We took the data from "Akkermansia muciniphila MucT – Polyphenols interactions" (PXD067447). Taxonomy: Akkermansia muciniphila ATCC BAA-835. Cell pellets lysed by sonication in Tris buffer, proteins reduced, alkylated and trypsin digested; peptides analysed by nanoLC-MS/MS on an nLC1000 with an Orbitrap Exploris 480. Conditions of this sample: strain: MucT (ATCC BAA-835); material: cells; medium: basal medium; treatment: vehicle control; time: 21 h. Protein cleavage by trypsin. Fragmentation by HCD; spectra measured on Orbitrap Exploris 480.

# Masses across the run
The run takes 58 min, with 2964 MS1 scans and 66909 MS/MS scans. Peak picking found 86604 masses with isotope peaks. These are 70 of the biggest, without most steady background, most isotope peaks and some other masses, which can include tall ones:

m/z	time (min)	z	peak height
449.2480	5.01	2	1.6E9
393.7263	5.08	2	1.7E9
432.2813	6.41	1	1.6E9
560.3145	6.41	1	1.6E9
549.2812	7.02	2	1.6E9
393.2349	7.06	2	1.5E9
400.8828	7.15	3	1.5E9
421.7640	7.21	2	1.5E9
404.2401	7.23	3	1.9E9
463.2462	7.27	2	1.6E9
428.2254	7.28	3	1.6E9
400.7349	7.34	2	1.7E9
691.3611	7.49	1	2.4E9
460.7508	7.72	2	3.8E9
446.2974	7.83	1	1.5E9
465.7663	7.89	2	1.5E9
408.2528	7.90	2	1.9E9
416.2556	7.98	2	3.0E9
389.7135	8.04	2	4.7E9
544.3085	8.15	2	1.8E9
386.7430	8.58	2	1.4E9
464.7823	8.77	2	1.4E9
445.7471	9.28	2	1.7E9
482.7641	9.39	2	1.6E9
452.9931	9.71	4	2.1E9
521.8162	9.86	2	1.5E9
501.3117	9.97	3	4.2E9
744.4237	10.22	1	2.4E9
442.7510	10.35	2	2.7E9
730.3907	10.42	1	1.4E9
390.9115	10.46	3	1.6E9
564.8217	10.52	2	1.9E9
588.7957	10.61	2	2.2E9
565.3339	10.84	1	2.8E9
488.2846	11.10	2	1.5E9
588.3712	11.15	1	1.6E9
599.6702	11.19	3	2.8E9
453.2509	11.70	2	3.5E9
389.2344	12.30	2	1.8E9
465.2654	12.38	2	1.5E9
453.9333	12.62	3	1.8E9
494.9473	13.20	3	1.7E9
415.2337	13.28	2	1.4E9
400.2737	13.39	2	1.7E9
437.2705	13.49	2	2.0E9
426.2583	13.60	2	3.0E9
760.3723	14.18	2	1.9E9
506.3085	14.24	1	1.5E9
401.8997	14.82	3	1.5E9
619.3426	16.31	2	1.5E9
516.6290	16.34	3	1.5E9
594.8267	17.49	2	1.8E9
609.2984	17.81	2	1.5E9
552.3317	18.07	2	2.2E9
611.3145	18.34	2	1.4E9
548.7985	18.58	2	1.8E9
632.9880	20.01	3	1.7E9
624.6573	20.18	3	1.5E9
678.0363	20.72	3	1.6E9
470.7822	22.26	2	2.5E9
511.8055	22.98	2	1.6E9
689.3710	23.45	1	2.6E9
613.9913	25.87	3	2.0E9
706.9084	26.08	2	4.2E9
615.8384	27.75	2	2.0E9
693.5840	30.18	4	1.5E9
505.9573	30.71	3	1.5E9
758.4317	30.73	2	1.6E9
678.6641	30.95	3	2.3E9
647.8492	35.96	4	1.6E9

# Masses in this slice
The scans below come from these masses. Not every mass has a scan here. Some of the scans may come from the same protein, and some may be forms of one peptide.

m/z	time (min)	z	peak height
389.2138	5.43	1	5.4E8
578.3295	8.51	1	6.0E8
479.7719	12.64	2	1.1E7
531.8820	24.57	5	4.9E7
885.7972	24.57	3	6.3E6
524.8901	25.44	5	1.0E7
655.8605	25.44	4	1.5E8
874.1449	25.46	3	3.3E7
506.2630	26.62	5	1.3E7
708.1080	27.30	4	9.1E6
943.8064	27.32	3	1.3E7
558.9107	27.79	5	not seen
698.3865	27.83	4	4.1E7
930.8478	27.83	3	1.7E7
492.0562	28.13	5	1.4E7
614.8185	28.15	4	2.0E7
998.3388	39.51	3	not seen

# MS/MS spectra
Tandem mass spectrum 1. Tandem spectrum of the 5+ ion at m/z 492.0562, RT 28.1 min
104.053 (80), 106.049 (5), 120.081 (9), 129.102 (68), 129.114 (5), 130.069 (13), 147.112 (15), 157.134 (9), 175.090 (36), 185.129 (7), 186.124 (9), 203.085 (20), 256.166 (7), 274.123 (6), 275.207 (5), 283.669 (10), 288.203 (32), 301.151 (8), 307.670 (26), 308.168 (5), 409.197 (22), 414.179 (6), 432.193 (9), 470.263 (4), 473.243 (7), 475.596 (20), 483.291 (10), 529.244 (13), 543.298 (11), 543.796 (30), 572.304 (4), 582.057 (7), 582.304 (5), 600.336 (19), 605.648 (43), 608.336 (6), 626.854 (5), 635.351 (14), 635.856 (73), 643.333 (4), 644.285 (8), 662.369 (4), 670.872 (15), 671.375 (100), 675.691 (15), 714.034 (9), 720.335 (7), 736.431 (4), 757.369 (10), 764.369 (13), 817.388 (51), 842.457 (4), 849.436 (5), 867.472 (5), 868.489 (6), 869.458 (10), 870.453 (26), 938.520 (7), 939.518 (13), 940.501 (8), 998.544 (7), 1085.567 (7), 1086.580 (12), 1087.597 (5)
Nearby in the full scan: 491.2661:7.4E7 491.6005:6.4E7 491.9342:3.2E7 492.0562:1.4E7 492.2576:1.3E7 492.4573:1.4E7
Peaks accounted for:
y_2 +LR 288.203
y_6 720.335
y_7 +P 817.388
y_7²⁺ 409.197
y_8²⁺ +K 473.243
y_16³⁺ 605.648
y_18³⁺ +PI 675.691
y_19³⁺ +D 714.034
b_4 432.193
b_5 +P 529.244
b_4-H2O 414.179
GKD internal 301.151
immonium M 104.053
immonium R 129.114
Sequence: MGKDPITCRPADLIKPGMEDLR
Chance of being right: 90%
Protein: Methylmalonyl-CoA carboxytransferase (Amuc_2034, B2UP73)
Another precursor seems to contribute: MAAIFAMKDAFKK/3 at m/z 491.27, with y_1 147.112, b_2 203.085, b_3 274.123, y_2 275.207, y_5 608.336, y_6 736.431, y_7 867.472

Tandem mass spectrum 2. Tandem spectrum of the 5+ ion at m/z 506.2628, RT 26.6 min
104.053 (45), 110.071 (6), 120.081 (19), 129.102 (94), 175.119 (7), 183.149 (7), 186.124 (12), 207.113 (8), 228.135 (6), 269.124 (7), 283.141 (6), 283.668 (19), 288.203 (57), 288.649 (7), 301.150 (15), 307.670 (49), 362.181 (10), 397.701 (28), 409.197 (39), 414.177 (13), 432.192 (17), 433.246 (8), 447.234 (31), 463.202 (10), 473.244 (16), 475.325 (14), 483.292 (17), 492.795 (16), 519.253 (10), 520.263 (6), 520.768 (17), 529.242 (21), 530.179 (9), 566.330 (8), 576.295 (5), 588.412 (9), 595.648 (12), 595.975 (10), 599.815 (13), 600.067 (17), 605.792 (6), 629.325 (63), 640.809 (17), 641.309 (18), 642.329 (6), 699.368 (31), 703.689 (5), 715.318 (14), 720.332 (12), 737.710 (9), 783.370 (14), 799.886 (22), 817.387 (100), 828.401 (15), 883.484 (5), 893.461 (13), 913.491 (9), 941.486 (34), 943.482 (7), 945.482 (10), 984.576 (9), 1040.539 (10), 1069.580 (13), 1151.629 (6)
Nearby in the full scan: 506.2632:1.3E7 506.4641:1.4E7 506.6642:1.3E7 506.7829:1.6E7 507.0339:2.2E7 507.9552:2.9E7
Peaks accounted for:
y_1 +R 175.119
y_2 +L 288.203
y_6 720.332
y_7 +P 817.387
y_7²⁺ 409.197
y_8 +K 945.482
y_8²⁺ 473.244
y_15³⁺ 595.648
y_16²⁺ +T 943.482
y_16³⁺ 629.325
y_18³⁺ +PI 699.368
y_19³⁺ +D 737.710
b_4 432.192
b_5 +P 529.242
b_6 +I 642.329
y_9-H2O 1040.539
b_4-H2O 414.177
GK internal 186.124
GKD internal 301.150
immonium M 104.053
Sequence: MGKDPITC[+71.0371]RPADLIKPGMEDLR
Chance of being right: 35%
Competing matches: another sequence or form 65%
Protein: Methylmalonyl-CoA carboxytransferase (Amuc_2034, B2UP73), if the peptide is right

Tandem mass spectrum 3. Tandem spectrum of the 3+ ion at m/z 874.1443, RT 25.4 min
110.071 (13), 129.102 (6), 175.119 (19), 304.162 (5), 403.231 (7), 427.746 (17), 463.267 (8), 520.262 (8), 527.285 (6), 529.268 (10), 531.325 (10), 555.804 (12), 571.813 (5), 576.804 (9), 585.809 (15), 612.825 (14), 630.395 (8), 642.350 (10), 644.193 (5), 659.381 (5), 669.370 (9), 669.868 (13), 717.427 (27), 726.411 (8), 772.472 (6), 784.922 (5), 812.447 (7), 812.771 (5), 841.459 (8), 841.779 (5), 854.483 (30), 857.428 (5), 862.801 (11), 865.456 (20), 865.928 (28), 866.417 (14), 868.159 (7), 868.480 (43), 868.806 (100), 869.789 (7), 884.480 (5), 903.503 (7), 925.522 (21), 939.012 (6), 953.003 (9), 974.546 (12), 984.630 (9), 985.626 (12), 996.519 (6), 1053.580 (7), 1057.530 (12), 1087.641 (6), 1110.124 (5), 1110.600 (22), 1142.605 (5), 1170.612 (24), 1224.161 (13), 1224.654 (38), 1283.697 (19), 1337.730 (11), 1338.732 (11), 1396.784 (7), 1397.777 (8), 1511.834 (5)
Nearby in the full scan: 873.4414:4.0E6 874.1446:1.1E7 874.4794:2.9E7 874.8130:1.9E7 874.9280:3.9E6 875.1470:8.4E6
Peaks accounted for:
y_1 +R 175.119
y_2 +E 304.162
y_3 +V 403.231
y_4 +K 531.325
y_5 +V 630.395
y_6 +S 717.427
y_7 +H 854.483
y_7²⁺ 427.746
y_8 +A 925.522
y_8²⁺ 463.267
y_9 +Q 1053.580
y_10 +G 1110.600
y_10²⁺ 555.804
y_11 +N 1224.654
y_11²⁺ 612.825
y_12 +I 1337.730
y_12²⁺ 669.370
b_11 1057.530
b_11²⁺ 529.268
b_12 +I 1170.612
b_12²⁺ 585.809
b_13 +I 1283.697
b_13²⁺ 642.350
b_14 +I 1396.784
b_11-H2O²⁺ 520.262
b_12-H2O²⁺ 576.804
immonium H 110.071
y_12²⁺ isotope 669.868
y_12 isotope 1338.732
b_14 isotope 1397.777
Sequence: VSGPSGSRDLTIIINGQAHSVKVER
Chance of being right: 99%
Protein: Methylmalonyl-CoA carboxytransferase (Amuc_2034, B2UP73)

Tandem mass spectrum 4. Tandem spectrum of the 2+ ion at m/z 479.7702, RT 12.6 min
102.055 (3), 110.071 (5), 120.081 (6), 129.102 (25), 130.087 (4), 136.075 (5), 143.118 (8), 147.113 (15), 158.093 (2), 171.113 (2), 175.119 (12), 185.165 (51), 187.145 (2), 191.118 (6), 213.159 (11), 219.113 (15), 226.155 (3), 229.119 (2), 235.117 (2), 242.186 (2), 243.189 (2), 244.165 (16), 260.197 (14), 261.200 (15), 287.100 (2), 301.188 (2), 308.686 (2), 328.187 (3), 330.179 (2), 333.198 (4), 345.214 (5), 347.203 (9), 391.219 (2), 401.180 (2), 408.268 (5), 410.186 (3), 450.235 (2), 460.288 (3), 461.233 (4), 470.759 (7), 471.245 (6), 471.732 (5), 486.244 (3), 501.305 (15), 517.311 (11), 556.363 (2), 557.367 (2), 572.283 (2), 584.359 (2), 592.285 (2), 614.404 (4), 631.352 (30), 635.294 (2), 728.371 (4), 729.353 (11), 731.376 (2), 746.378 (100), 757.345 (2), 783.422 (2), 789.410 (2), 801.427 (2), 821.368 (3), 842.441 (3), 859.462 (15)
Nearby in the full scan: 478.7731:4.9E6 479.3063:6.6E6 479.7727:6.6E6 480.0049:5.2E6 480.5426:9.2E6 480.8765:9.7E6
Peaks accounted for:
y_1 +R 175.119
y_3 +TA 347.203
y_4 +I 460.288
y_5 +G 517.311
y_6 +N 631.352
y_7 +D 746.378
y_8 +I 859.462
b_2 +VI 213.159
b_3 +D 328.187
y_1-NH3 158.093
y_3-NH3 330.179
y_7-H2O 728.371
y_7-NH3 729.353
y_8-NH3 842.441
a_2 185.165
prec-H2O²⁺ 470.759
GI-CO internal 143.118
GI internal 171.113
ID internal 229.119
DNG internal 287.100
Sequence: VIDNGITAR
Chance of being right: 99%
Protein: Methylmalonyl-CoA carboxytransferase (Amuc_2034, B2UP73)

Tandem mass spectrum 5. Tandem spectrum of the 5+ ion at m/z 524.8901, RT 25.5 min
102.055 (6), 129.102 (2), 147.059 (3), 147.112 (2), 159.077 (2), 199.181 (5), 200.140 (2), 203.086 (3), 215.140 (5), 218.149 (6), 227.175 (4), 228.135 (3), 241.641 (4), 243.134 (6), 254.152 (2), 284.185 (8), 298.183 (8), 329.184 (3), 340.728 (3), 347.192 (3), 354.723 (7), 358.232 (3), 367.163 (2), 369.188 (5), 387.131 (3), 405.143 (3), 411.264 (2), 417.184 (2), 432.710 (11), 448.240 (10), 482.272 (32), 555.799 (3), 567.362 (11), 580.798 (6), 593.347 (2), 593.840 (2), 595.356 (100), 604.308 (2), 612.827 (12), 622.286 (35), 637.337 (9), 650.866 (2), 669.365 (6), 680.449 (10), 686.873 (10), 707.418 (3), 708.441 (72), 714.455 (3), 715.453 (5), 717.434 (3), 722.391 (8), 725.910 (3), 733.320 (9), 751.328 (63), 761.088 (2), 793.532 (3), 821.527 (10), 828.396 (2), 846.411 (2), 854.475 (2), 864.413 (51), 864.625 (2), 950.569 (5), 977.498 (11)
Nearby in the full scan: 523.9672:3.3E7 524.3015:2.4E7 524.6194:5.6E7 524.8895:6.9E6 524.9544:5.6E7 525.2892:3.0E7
The same neutral mass as scan 3, in a different charge state and at about the same time. Shared peaks include scan 3's y_6, y_7, y_10²⁺, y_11²⁺ and y_12²⁺.
Peaks accounted for:
y_6 717.434
y_7 +H 854.475
y_10²⁺ +GQA 555.799
y_11²⁺ +N 612.827
y_12²⁺ +I 669.365
y_13²⁺ +I 725.910
y_16³⁺ +LTI 593.347
y_11-NH3²⁺ 604.308
immonium E 102.055
Sequence: VSGPSGSRDLTIIINGQAHSVKVER
Chance of being right: 90%
Protein: Methylmalonyl-CoA carboxytransferase (Amuc_2034, B2UP73)

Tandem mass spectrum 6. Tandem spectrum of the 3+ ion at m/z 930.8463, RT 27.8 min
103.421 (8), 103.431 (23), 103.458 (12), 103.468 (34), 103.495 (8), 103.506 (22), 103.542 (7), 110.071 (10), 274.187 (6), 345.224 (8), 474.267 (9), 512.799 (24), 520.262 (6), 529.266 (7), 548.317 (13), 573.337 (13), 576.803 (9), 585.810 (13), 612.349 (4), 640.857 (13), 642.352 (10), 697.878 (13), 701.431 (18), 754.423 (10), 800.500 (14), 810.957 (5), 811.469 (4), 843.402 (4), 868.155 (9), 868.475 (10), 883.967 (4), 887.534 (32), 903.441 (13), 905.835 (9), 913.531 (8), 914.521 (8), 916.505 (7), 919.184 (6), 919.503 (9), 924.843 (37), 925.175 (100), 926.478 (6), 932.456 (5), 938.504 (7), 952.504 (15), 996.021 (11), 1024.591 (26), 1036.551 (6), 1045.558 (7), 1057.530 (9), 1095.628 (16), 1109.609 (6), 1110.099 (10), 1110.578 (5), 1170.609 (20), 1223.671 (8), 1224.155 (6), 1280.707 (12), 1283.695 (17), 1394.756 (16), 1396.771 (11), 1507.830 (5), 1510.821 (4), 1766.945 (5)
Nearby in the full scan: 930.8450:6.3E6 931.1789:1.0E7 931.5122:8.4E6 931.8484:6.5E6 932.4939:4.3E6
Against scan 5, this peptide measures about 170.10 Da heavier. Moved by the same mass, divided by the ion's charge: scan 5's y_6 to 887.534 (y_8 here), y_7 to 1024.591 (y_9 here), y_10²⁺ to 640.857 (y_12²⁺ here), y_11²⁺ to 697.878 (y_13²⁺ here), y_12²⁺ to 754.423 (y_14²⁺ here).
Peaks accounted for:
y_3 +RIG 345.224
y_4 +E 474.267
y_5 +V 573.337
y_6 +K 701.431
y_7 +V 800.500
y_8 +S 887.534
y_9 +H 1024.591
y_9²⁺ 512.799
y_10 +A 1095.628
y_10²⁺ 548.317
y_11²⁺ +Q 612.349
y_12 +G 1280.707
y_12²⁺ 640.857
y_13 +N 1394.756
y_13²⁺ 697.878
y_14 +I 1507.830
y_14²⁺ 754.423
y_15²⁺ +I 810.957
b_9 843.402
b_11 +LT 1057.530
b_11²⁺ 529.266
b_12 +I 1170.609
b_12²⁺ 585.810
b_13 +I 1283.695
b_13²⁺ 642.352
b_14 +I 1396.771
b_15 +N 1510.821
b_18 +GQA 1766.945
b_18²⁺ 883.967
b_19²⁺ +H 952.504
b_20²⁺ +S 996.021
b_21²⁺ +V 1045.558
b_22²⁺ +K 1109.609
b_11-H2O²⁺ 520.262
b_12-H2O²⁺ 576.803
b_21-H2O²⁺ 1036.551
prec-H2O³⁺ 924.843
prec-NH3³⁺ 925.175
immonium H 110.071
Sequence: VSGPSGSRDLTIIINGQAHSVKVERIG
Chance of being right: 99%
Protein: Methylmalonyl-CoA carboxytransferase (Amuc_2034, B2UP73)

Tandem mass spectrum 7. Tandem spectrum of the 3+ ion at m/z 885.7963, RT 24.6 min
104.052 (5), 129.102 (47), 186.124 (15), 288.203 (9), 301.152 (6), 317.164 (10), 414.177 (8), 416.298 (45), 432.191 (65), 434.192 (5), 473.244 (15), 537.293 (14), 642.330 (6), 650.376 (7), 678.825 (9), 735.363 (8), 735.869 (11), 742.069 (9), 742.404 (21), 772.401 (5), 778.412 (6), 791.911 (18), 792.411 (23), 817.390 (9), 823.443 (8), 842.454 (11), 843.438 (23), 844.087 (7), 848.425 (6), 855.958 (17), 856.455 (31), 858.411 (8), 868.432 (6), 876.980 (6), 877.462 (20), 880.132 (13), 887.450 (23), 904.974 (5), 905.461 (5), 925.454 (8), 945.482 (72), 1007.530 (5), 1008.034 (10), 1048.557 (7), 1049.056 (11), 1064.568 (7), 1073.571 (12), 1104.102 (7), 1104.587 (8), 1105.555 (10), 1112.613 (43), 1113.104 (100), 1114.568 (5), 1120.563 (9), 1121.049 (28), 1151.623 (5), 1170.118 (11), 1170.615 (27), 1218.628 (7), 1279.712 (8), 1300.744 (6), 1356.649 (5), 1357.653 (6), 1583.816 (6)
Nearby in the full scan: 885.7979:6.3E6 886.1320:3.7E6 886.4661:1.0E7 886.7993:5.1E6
Peaks accounted for:
y_3 +LRK 416.298
y_7 848.425
y_8 +P 945.482
y_8²⁺ 473.244
y_9 +K 1073.571
y_9²⁺ 537.293
y_11²⁺ +LI 650.376
y_17²⁺ 1007.530
y_19²⁺ +PI 1112.613
y_20²⁺ +D 1170.118
b_3 +MGK 317.164
b_4 +D 432.191
b_6 +PI 642.330
b_12 1356.649
b_12²⁺ 678.825
b_13²⁺ +L 735.363
b_14²⁺ +I 791.911
b_15²⁺ +K 855.958
b_20²⁺ 1120.563
y_1-H2O 129.102
y_19-NH3²⁺ 1104.102
b_4-H2O 414.177
prec-NH3³⁺ 880.132
GK internal 186.124
GKD internal 301.152
immonium M 104.052
b_13²⁺ isotope 735.869
b_14²⁺ isotope 792.411
b_15²⁺ isotope 856.455
y_17²⁺ isotope 1008.034
y_20²⁺ isotope 1170.615
b_12 isotope 1357.653
Sequence: MGKDPITC[+71.0371]RPADLIKPGMEDLRK
Chance of being right: 35%
Competing matches: another sequence or form 65%
Protein: Methylmalonyl-CoA carboxytransferase (Amuc_2034, B2UP73), if the peptide is right

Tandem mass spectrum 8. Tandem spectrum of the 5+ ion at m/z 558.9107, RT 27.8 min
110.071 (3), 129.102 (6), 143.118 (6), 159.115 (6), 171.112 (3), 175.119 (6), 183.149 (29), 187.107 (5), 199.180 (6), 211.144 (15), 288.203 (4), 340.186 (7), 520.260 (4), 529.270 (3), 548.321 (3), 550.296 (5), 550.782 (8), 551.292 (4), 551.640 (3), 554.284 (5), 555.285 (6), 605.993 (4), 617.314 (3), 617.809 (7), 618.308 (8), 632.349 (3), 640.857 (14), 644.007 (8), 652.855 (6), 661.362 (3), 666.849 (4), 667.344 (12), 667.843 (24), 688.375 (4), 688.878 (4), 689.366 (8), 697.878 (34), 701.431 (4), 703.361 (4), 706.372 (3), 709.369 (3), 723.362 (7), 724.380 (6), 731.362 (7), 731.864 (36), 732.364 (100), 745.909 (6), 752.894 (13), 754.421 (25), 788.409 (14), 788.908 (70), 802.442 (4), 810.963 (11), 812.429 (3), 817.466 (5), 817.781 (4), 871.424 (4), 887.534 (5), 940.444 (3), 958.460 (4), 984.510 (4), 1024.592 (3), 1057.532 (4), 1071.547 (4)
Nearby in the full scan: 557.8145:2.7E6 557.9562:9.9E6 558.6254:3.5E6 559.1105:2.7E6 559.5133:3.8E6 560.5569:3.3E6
The same neutral mass as scan 6, at another charge and at about the same time. Recurring here: scan 6's y_6, y_8, y_9, y_10²⁺, y_12²⁺, y_13²⁺, y_14²⁺ and y_15²⁺.
Peaks accounted for:
y_6 701.431
y_8 +SV 887.534
y_9 +H 1024.592
y_10²⁺ +A 548.321
y_12²⁺ +GQ 640.857
y_13²⁺ +N 697.878
y_14²⁺ +I 754.421
y_15²⁺ +I 810.963
y_23³⁺ 817.466
b_2 +VS 187.107
b_11 1057.532
b_11²⁺ 529.270
y_2-H2O 171.112
y_12-NH3²⁺ 632.349
y_13-H2O²⁺ 688.878
y_13-NH3²⁺ 689.366
y_14-NH3²⁺ 745.909
y_15-NH3²⁺ 802.442
b_11-H2O²⁺ 520.260
a_2 159.115
immonium H 110.071
Sequence: VSGPSGSRDLTIIINGQAHSVKVERIG
Chance of being right: 90%
Protein: Methylmalonyl-CoA carboxytransferase (Amuc_2034, B2UP73)

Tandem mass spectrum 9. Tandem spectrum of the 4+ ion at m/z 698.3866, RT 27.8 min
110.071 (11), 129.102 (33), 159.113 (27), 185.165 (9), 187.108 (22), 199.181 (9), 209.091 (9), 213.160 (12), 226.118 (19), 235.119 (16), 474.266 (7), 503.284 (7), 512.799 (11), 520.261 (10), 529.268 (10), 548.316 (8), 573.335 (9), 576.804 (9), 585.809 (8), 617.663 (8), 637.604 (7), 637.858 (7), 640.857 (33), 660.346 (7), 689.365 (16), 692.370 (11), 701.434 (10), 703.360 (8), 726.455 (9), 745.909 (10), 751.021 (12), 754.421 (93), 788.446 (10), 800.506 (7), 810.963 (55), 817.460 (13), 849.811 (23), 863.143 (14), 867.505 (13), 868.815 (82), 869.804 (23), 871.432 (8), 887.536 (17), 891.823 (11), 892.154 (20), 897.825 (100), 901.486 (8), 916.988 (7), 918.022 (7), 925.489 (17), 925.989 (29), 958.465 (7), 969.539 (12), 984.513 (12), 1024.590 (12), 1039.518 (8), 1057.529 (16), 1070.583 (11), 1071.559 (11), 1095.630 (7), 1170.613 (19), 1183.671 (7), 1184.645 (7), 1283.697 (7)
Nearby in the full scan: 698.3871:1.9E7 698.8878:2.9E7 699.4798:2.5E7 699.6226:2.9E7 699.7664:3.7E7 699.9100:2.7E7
Same neutral mass as scan 8, at another charge and at about the same time. Recurring here: scan 8's y_6, y_8, y_9, y_10²⁺, y_12²⁺, y_14²⁺, y_15²⁺ and y_23³⁺.
Peaks accounted for:
y_4 474.266
y_5 +V 573.335
y_6 +K 701.434
y_7 +V 800.506
y_8 +S 887.536
y_9 +H 1024.590
y_9²⁺ 512.799
y_10 +A 1095.630
y_10²⁺ 548.316
y_12²⁺ +GQ 640.857
y_14²⁺ +IN 754.421
y_14³⁺ 503.284
y_15²⁺ +I 810.963
y_16²⁺ +I 867.505
y_17²⁺ +T 918.022
y_22³⁺ 788.446
y_23³⁺ +S 817.460
y_24³⁺ +P 849.811
y_24⁴⁺ 637.604
y_25³⁺ +G 868.815
y_26³⁺ +S 897.825
b_2 +VS 187.108
b_11 1057.529
b_11²⁺ 529.268
b_12 +I 1170.613
b_12²⁺ 585.809
b_13 +I 1283.697
y_13-NH3²⁺ 689.365
y_14-NH3²⁺ 745.909
b_3-H2O 226.118
b_11-H2O 1039.518
b_11-H2O²⁺ 520.261
b_12-H2O²⁺ 576.804
a_2 159.113
immonium H 110.071
y_24⁴⁺ isotope 637.858
Sequence: VSGPSGSRDLTIIINGQAHSVKVERIG
Chance of being right: 99%
Protein: Methylmalonyl-CoA carboxytransferase (Amuc_2034, B2UP73)

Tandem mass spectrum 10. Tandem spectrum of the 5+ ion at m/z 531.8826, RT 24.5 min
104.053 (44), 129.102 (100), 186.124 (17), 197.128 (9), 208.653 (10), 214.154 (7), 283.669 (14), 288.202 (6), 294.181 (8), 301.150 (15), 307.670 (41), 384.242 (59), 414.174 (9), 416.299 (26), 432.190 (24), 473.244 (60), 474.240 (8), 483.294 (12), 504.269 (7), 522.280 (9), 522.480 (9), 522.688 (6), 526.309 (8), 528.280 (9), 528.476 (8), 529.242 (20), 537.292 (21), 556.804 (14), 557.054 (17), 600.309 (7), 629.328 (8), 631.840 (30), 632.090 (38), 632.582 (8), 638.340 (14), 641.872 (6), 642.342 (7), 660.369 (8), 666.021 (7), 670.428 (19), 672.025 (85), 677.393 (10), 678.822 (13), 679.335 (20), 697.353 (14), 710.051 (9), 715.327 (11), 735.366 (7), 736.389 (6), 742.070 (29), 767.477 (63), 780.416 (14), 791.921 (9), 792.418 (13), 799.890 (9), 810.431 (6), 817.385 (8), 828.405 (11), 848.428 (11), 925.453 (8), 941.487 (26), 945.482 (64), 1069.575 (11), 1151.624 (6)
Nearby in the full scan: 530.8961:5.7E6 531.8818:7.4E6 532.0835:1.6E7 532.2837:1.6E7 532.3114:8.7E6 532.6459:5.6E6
Relative to scan 1, the neutral mass is about 199.13 Da heavier. Shared peaks include that scan's b_4 and b_5. Shifted by that mass, divided by the ion's charge: that scan's y_16³⁺ to 672.025 (y_17³⁺ here), y_18³⁺ to 742.070 (y_19³⁺ here), y_19³⁺ to 780.416 (y_20³⁺ here).
Peaks accounted for:
y_3 +LRK 416.299
y_3²⁺ 208.653
y_5 +ED 660.369
y_7 +GM 848.428
y_8 +P 945.482
y_8²⁺ 473.244
y_9²⁺ +K 537.292
y_16³⁺ 638.340
y_17³⁺ +T 672.025
y_19³⁺ +PI 742.070
y_20³⁺ +D 780.416
b_4 432.190
b_5 +P 529.242
b_12²⁺ 678.822
b_13²⁺ +L 735.366
b_14³⁺ +I 528.280
y_1-H2O 129.102
prec-NH3⁵⁺ 528.476
GK internal 186.124
GKD internal 301.150
PITC[+71.0371]R internal 642.342
immonium M 104.053
Sequence: MGKDPITC[+71.0371]RPADLIKPGMEDLRK
Chance of being right: 70%
Competing matches: another sequence or form 30%
Protein: Methylmalonyl-CoA carboxytransferase (Amuc_2034, B2UP73), if the peptide is right

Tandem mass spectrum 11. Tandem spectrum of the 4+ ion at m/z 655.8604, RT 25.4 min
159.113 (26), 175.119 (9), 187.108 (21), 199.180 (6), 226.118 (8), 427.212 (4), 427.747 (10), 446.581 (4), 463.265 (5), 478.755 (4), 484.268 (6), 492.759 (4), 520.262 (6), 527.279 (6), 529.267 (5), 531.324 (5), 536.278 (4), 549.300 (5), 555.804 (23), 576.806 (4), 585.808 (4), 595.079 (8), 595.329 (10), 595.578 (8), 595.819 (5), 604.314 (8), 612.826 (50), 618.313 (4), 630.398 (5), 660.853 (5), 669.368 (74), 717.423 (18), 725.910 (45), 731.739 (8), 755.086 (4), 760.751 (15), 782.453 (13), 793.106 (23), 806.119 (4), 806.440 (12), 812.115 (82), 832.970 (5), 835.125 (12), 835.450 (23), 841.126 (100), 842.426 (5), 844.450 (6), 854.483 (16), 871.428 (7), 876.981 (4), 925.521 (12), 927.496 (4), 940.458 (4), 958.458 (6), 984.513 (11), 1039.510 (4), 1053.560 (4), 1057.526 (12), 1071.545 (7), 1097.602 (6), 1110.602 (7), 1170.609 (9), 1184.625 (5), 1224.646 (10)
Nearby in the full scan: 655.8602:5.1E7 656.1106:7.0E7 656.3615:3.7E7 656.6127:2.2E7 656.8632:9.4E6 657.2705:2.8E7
The same neutral mass as scan 3, at another charge and at about the same time. Recurring here: that scan's y_7²⁺, y_8, y_8²⁺, y_10, y_10²⁺, y_11, y_11²⁺ and y_12²⁺.
Peaks accounted for:
y_1 +R 175.119
y_4 +KVE 531.324
y_5 +V 630.398
y_6 +S 717.423
y_7 +H 854.483
y_7²⁺ 427.747
y_8 +A 925.521
y_8²⁺ 463.265
y_10 +GQ 1110.602
y_10²⁺ 555.804
y_11 +N 1224.646
y_11²⁺ 612.826
y_12²⁺ +I 669.368
y_12³⁺ 446.581
y_13²⁺ +I 725.910
y_14²⁺ +I 782.453
y_15²⁺ +T 832.970
y_20³⁺ 731.739
y_21³⁺ +S 760.751
y_22³⁺ +P 793.106
y_22⁴⁺ 595.079
y_23³⁺ +G 812.115
y_24³⁺ +S 841.126
b_2 +VS 187.108
b_11 1057.526
b_11²⁺ 529.267
b_12 +I 1170.609
b_12²⁺ 585.808
y_11-NH3²⁺ 604.314
y_12-NH3²⁺ 660.853
b_3-H2O 226.118
b_11-H2O 1039.510
b_11-H2O²⁺ 520.262
b_12-H2O²⁺ 576.806
a_2 159.113
y_22⁴⁺ isotope 595.329
y_22⁴⁺ 2nd isotope 595.578
Sequence: VSGPSGSRDLTIIINGQAHSVKVER
Chance of being right: 99%
Protein: Methylmalonyl-CoA carboxytransferase (Amuc_2034, B2UP73)

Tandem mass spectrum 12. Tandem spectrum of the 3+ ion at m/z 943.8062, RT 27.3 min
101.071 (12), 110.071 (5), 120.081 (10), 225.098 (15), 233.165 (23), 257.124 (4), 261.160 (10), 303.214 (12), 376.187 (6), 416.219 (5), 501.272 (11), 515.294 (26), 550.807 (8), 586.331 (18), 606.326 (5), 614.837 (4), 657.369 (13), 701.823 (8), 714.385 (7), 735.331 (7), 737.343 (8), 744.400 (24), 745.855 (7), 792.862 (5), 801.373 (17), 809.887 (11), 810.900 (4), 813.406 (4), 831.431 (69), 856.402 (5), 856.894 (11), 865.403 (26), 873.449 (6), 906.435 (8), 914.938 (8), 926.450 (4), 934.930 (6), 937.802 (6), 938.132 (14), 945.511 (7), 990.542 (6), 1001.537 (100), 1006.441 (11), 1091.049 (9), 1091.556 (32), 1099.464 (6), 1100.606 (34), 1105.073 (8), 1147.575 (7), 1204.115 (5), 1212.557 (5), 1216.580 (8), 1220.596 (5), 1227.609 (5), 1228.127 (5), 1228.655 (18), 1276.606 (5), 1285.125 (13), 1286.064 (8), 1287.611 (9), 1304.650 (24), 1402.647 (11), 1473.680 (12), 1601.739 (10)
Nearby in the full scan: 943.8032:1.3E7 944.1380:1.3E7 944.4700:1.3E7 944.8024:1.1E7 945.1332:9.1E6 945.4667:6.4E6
Peaks accounted for:
y_2 +RK 303.214
y_4 +PD 515.294
y_5 +A 586.331
y_6 +A 657.369
y_7 +S 744.400
y_8 +S 831.431
y_8²⁺ 416.219
y_10 +GI 1001.537
y_10²⁺ 501.272
y_11 +V 1100.606
y_11²⁺ 550.807
y_12 +Q 1228.655
y_12²⁺ 614.837
y_14²⁺ +AQ 714.385
y_19²⁺ 990.542
y_21²⁺ +ND 1105.073
y_23²⁺ +NM 1227.609
y_24²⁺ +D 1285.125
b_2 +LF 261.160
b_3 +D 376.187
b_8 1006.441
b_10 +PL 1216.580
b_11 +A 1287.611
b_12 +D 1402.647
b_12²⁺ 701.823
b_13 +A 1473.680
b_13²⁺ 737.343
b_14 +Q 1601.739
b_14²⁺ 801.373
b_15²⁺ +Q 865.403
b_16²⁺ +V 914.938
y_12-NH3²⁺ 606.326
y_24-NH3²⁺ 1276.606
b_14-NH3²⁺ 792.862
b_15-H2O²⁺ 856.402
b_15-NH3²⁺ 856.894
b_17-NH3²⁺ 934.930
a_2 233.165
prec-H2O³⁺ 937.802
prec-NH3³⁺ 938.132
QQ internal 257.124
immonium Q 101.071
immonium F 120.081
Sequence: LFDNMNDRPLADAQQVGISSAAPDRK
Chance of being right: 99%
Protein: Cytochrome c class I (Amuc_1874, B2UN77)

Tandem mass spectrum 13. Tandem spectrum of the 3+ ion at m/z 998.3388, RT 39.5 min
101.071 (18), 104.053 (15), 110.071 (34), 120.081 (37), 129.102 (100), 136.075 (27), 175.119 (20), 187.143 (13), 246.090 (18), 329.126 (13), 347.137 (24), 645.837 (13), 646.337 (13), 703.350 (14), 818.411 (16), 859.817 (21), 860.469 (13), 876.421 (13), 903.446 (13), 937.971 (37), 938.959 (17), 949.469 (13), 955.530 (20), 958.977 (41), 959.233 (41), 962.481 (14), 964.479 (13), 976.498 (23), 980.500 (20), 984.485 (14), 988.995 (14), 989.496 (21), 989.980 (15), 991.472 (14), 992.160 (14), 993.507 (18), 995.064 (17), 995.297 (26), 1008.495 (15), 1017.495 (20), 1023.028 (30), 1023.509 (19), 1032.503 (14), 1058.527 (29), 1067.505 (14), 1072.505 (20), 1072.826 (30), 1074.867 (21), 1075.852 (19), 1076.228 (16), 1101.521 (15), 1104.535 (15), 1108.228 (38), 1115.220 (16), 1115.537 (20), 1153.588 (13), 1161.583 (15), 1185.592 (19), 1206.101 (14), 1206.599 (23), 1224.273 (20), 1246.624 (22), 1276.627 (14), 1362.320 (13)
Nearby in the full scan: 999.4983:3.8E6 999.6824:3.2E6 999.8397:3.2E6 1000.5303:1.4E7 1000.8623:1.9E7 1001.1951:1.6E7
Peaks accounted for: no ion series assigned
Sequence: not identified

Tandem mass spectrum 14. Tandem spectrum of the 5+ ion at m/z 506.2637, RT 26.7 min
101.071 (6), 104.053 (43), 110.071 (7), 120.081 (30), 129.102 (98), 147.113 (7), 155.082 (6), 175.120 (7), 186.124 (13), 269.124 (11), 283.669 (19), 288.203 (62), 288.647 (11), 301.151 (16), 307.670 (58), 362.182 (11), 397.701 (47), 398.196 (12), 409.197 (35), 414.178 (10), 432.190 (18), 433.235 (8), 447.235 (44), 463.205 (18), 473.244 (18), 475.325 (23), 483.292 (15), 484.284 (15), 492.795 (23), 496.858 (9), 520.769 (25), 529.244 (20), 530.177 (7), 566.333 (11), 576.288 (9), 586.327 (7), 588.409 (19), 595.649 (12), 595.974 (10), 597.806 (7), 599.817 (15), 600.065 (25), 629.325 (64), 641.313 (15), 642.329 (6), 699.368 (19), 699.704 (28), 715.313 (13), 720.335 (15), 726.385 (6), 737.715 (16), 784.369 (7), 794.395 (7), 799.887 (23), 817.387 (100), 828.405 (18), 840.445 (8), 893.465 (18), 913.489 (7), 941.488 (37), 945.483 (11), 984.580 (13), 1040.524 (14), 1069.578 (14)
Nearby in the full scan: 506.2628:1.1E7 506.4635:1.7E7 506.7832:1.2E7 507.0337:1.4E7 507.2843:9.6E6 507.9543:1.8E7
Relative to scan 1, the neutral mass is about 71.04 Da heavier. The peaks in common include that scan's b_4, b_5, y_2, y_6, y_7, y_7²⁺ and y_8²⁺. Moved by the same mass, divided by the ion's charge: that scan's y_16³⁺ to 629.325, y_18³⁺ to 699.368, y_19³⁺ to 737.715.
Peaks accounted for:
y_1 +R 175.120
y_2 +L 288.203
y_6 720.335
y_7 +P 817.387
y_7²⁺ 409.197
y_8 +K 945.483
y_8²⁺ 473.244
y_10²⁺ +LI 586.327
y_15³⁺ 595.649
y_16³⁺ +T 629.325
y_18³⁺ +PI 699.368
y_19³⁺ +D 737.715
b_4 432.190
b_5 +P 529.244
b_6 +I 642.329
b_4-H2O 414.178
GKD internal 301.151
immonium M 104.053
y_18³⁺ isotope 699.704
Sequence: MGKDPITC[+71.0371]RPADLIKPGMEDLR
Chance of being right: 65%
Competing matches: another sequence or form 35%
Protein: Methylmalonyl-CoA carboxytransferase (Amuc_2034, B2UP73), if the peptide is right

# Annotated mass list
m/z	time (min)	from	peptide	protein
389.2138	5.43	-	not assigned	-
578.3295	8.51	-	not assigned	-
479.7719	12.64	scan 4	VIDNGITAR	Methylmalonyl-CoA carboxytransferase (B2UP73)
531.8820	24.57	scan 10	MGKDPITC[+71.0371]RPADLIKPGMEDLRK (uncertain)	Methylmalonyl-CoA carboxytransferase (B2UP73), if the peptide is right
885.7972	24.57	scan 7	MGKDPITC[+71.0371]RPADLIKPGMEDLRK (only a guess)	Methylmalonyl-CoA carboxytransferase (B2UP73), if the peptide is right
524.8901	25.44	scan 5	VSGPSGSRDLTIIINGQAHSVKVER	Methylmalonyl-CoA carboxytransferase (B2UP73)
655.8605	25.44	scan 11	VSGPSGSRDLTIIINGQAHSVKVER	Methylmalonyl-CoA carboxytransferase (B2UP73)
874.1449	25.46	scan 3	VSGPSGSRDLTIIINGQAHSVKVER	Methylmalonyl-CoA carboxytransferase (B2UP73)
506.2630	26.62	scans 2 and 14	MGKDPITC[+71.0371]RPADLIKPGMEDLR (uncertain)	Methylmalonyl-CoA carboxytransferase (B2UP73), if the peptide is right
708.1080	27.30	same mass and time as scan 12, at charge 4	LFDNMNDRPLADAQQVGISSAAPDRK	Cytochrome c class I (B2UN77)
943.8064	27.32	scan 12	LFDNMNDRPLADAQQVGISSAAPDRK	Cytochrome c class I (B2UN77)
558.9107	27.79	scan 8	VSGPSGSRDLTIIINGQAHSVKVERIG	Methylmalonyl-CoA carboxytransferase (B2UP73)
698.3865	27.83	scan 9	VSGPSGSRDLTIIINGQAHSVKVERIG	Methylmalonyl-CoA carboxytransferase (B2UP73)
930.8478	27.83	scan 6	VSGPSGSRDLTIIINGQAHSVKVERIG	Methylmalonyl-CoA carboxytransferase (B2UP73)
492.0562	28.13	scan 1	MGKDPITCRPADLIKPGMEDLR	Methylmalonyl-CoA carboxytransferase (B2UP73)
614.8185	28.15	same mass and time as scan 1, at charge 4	MGKDPITCRPADLIKPGMEDLR	Methylmalonyl-CoA carboxytransferase (B2UP73)
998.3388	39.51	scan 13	not assigned	-

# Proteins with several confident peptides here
- Scans 1, 3, 4, 5, 6, 8, 9 and 11: 4 peptides of Methylmalonyl-CoA carboxytransferase (Amuc_2034, B2UP73). These scans cover residues 392-413 and 472-507 of its 507 residues. Scans 2, 7, 10 and 14 may belong here too.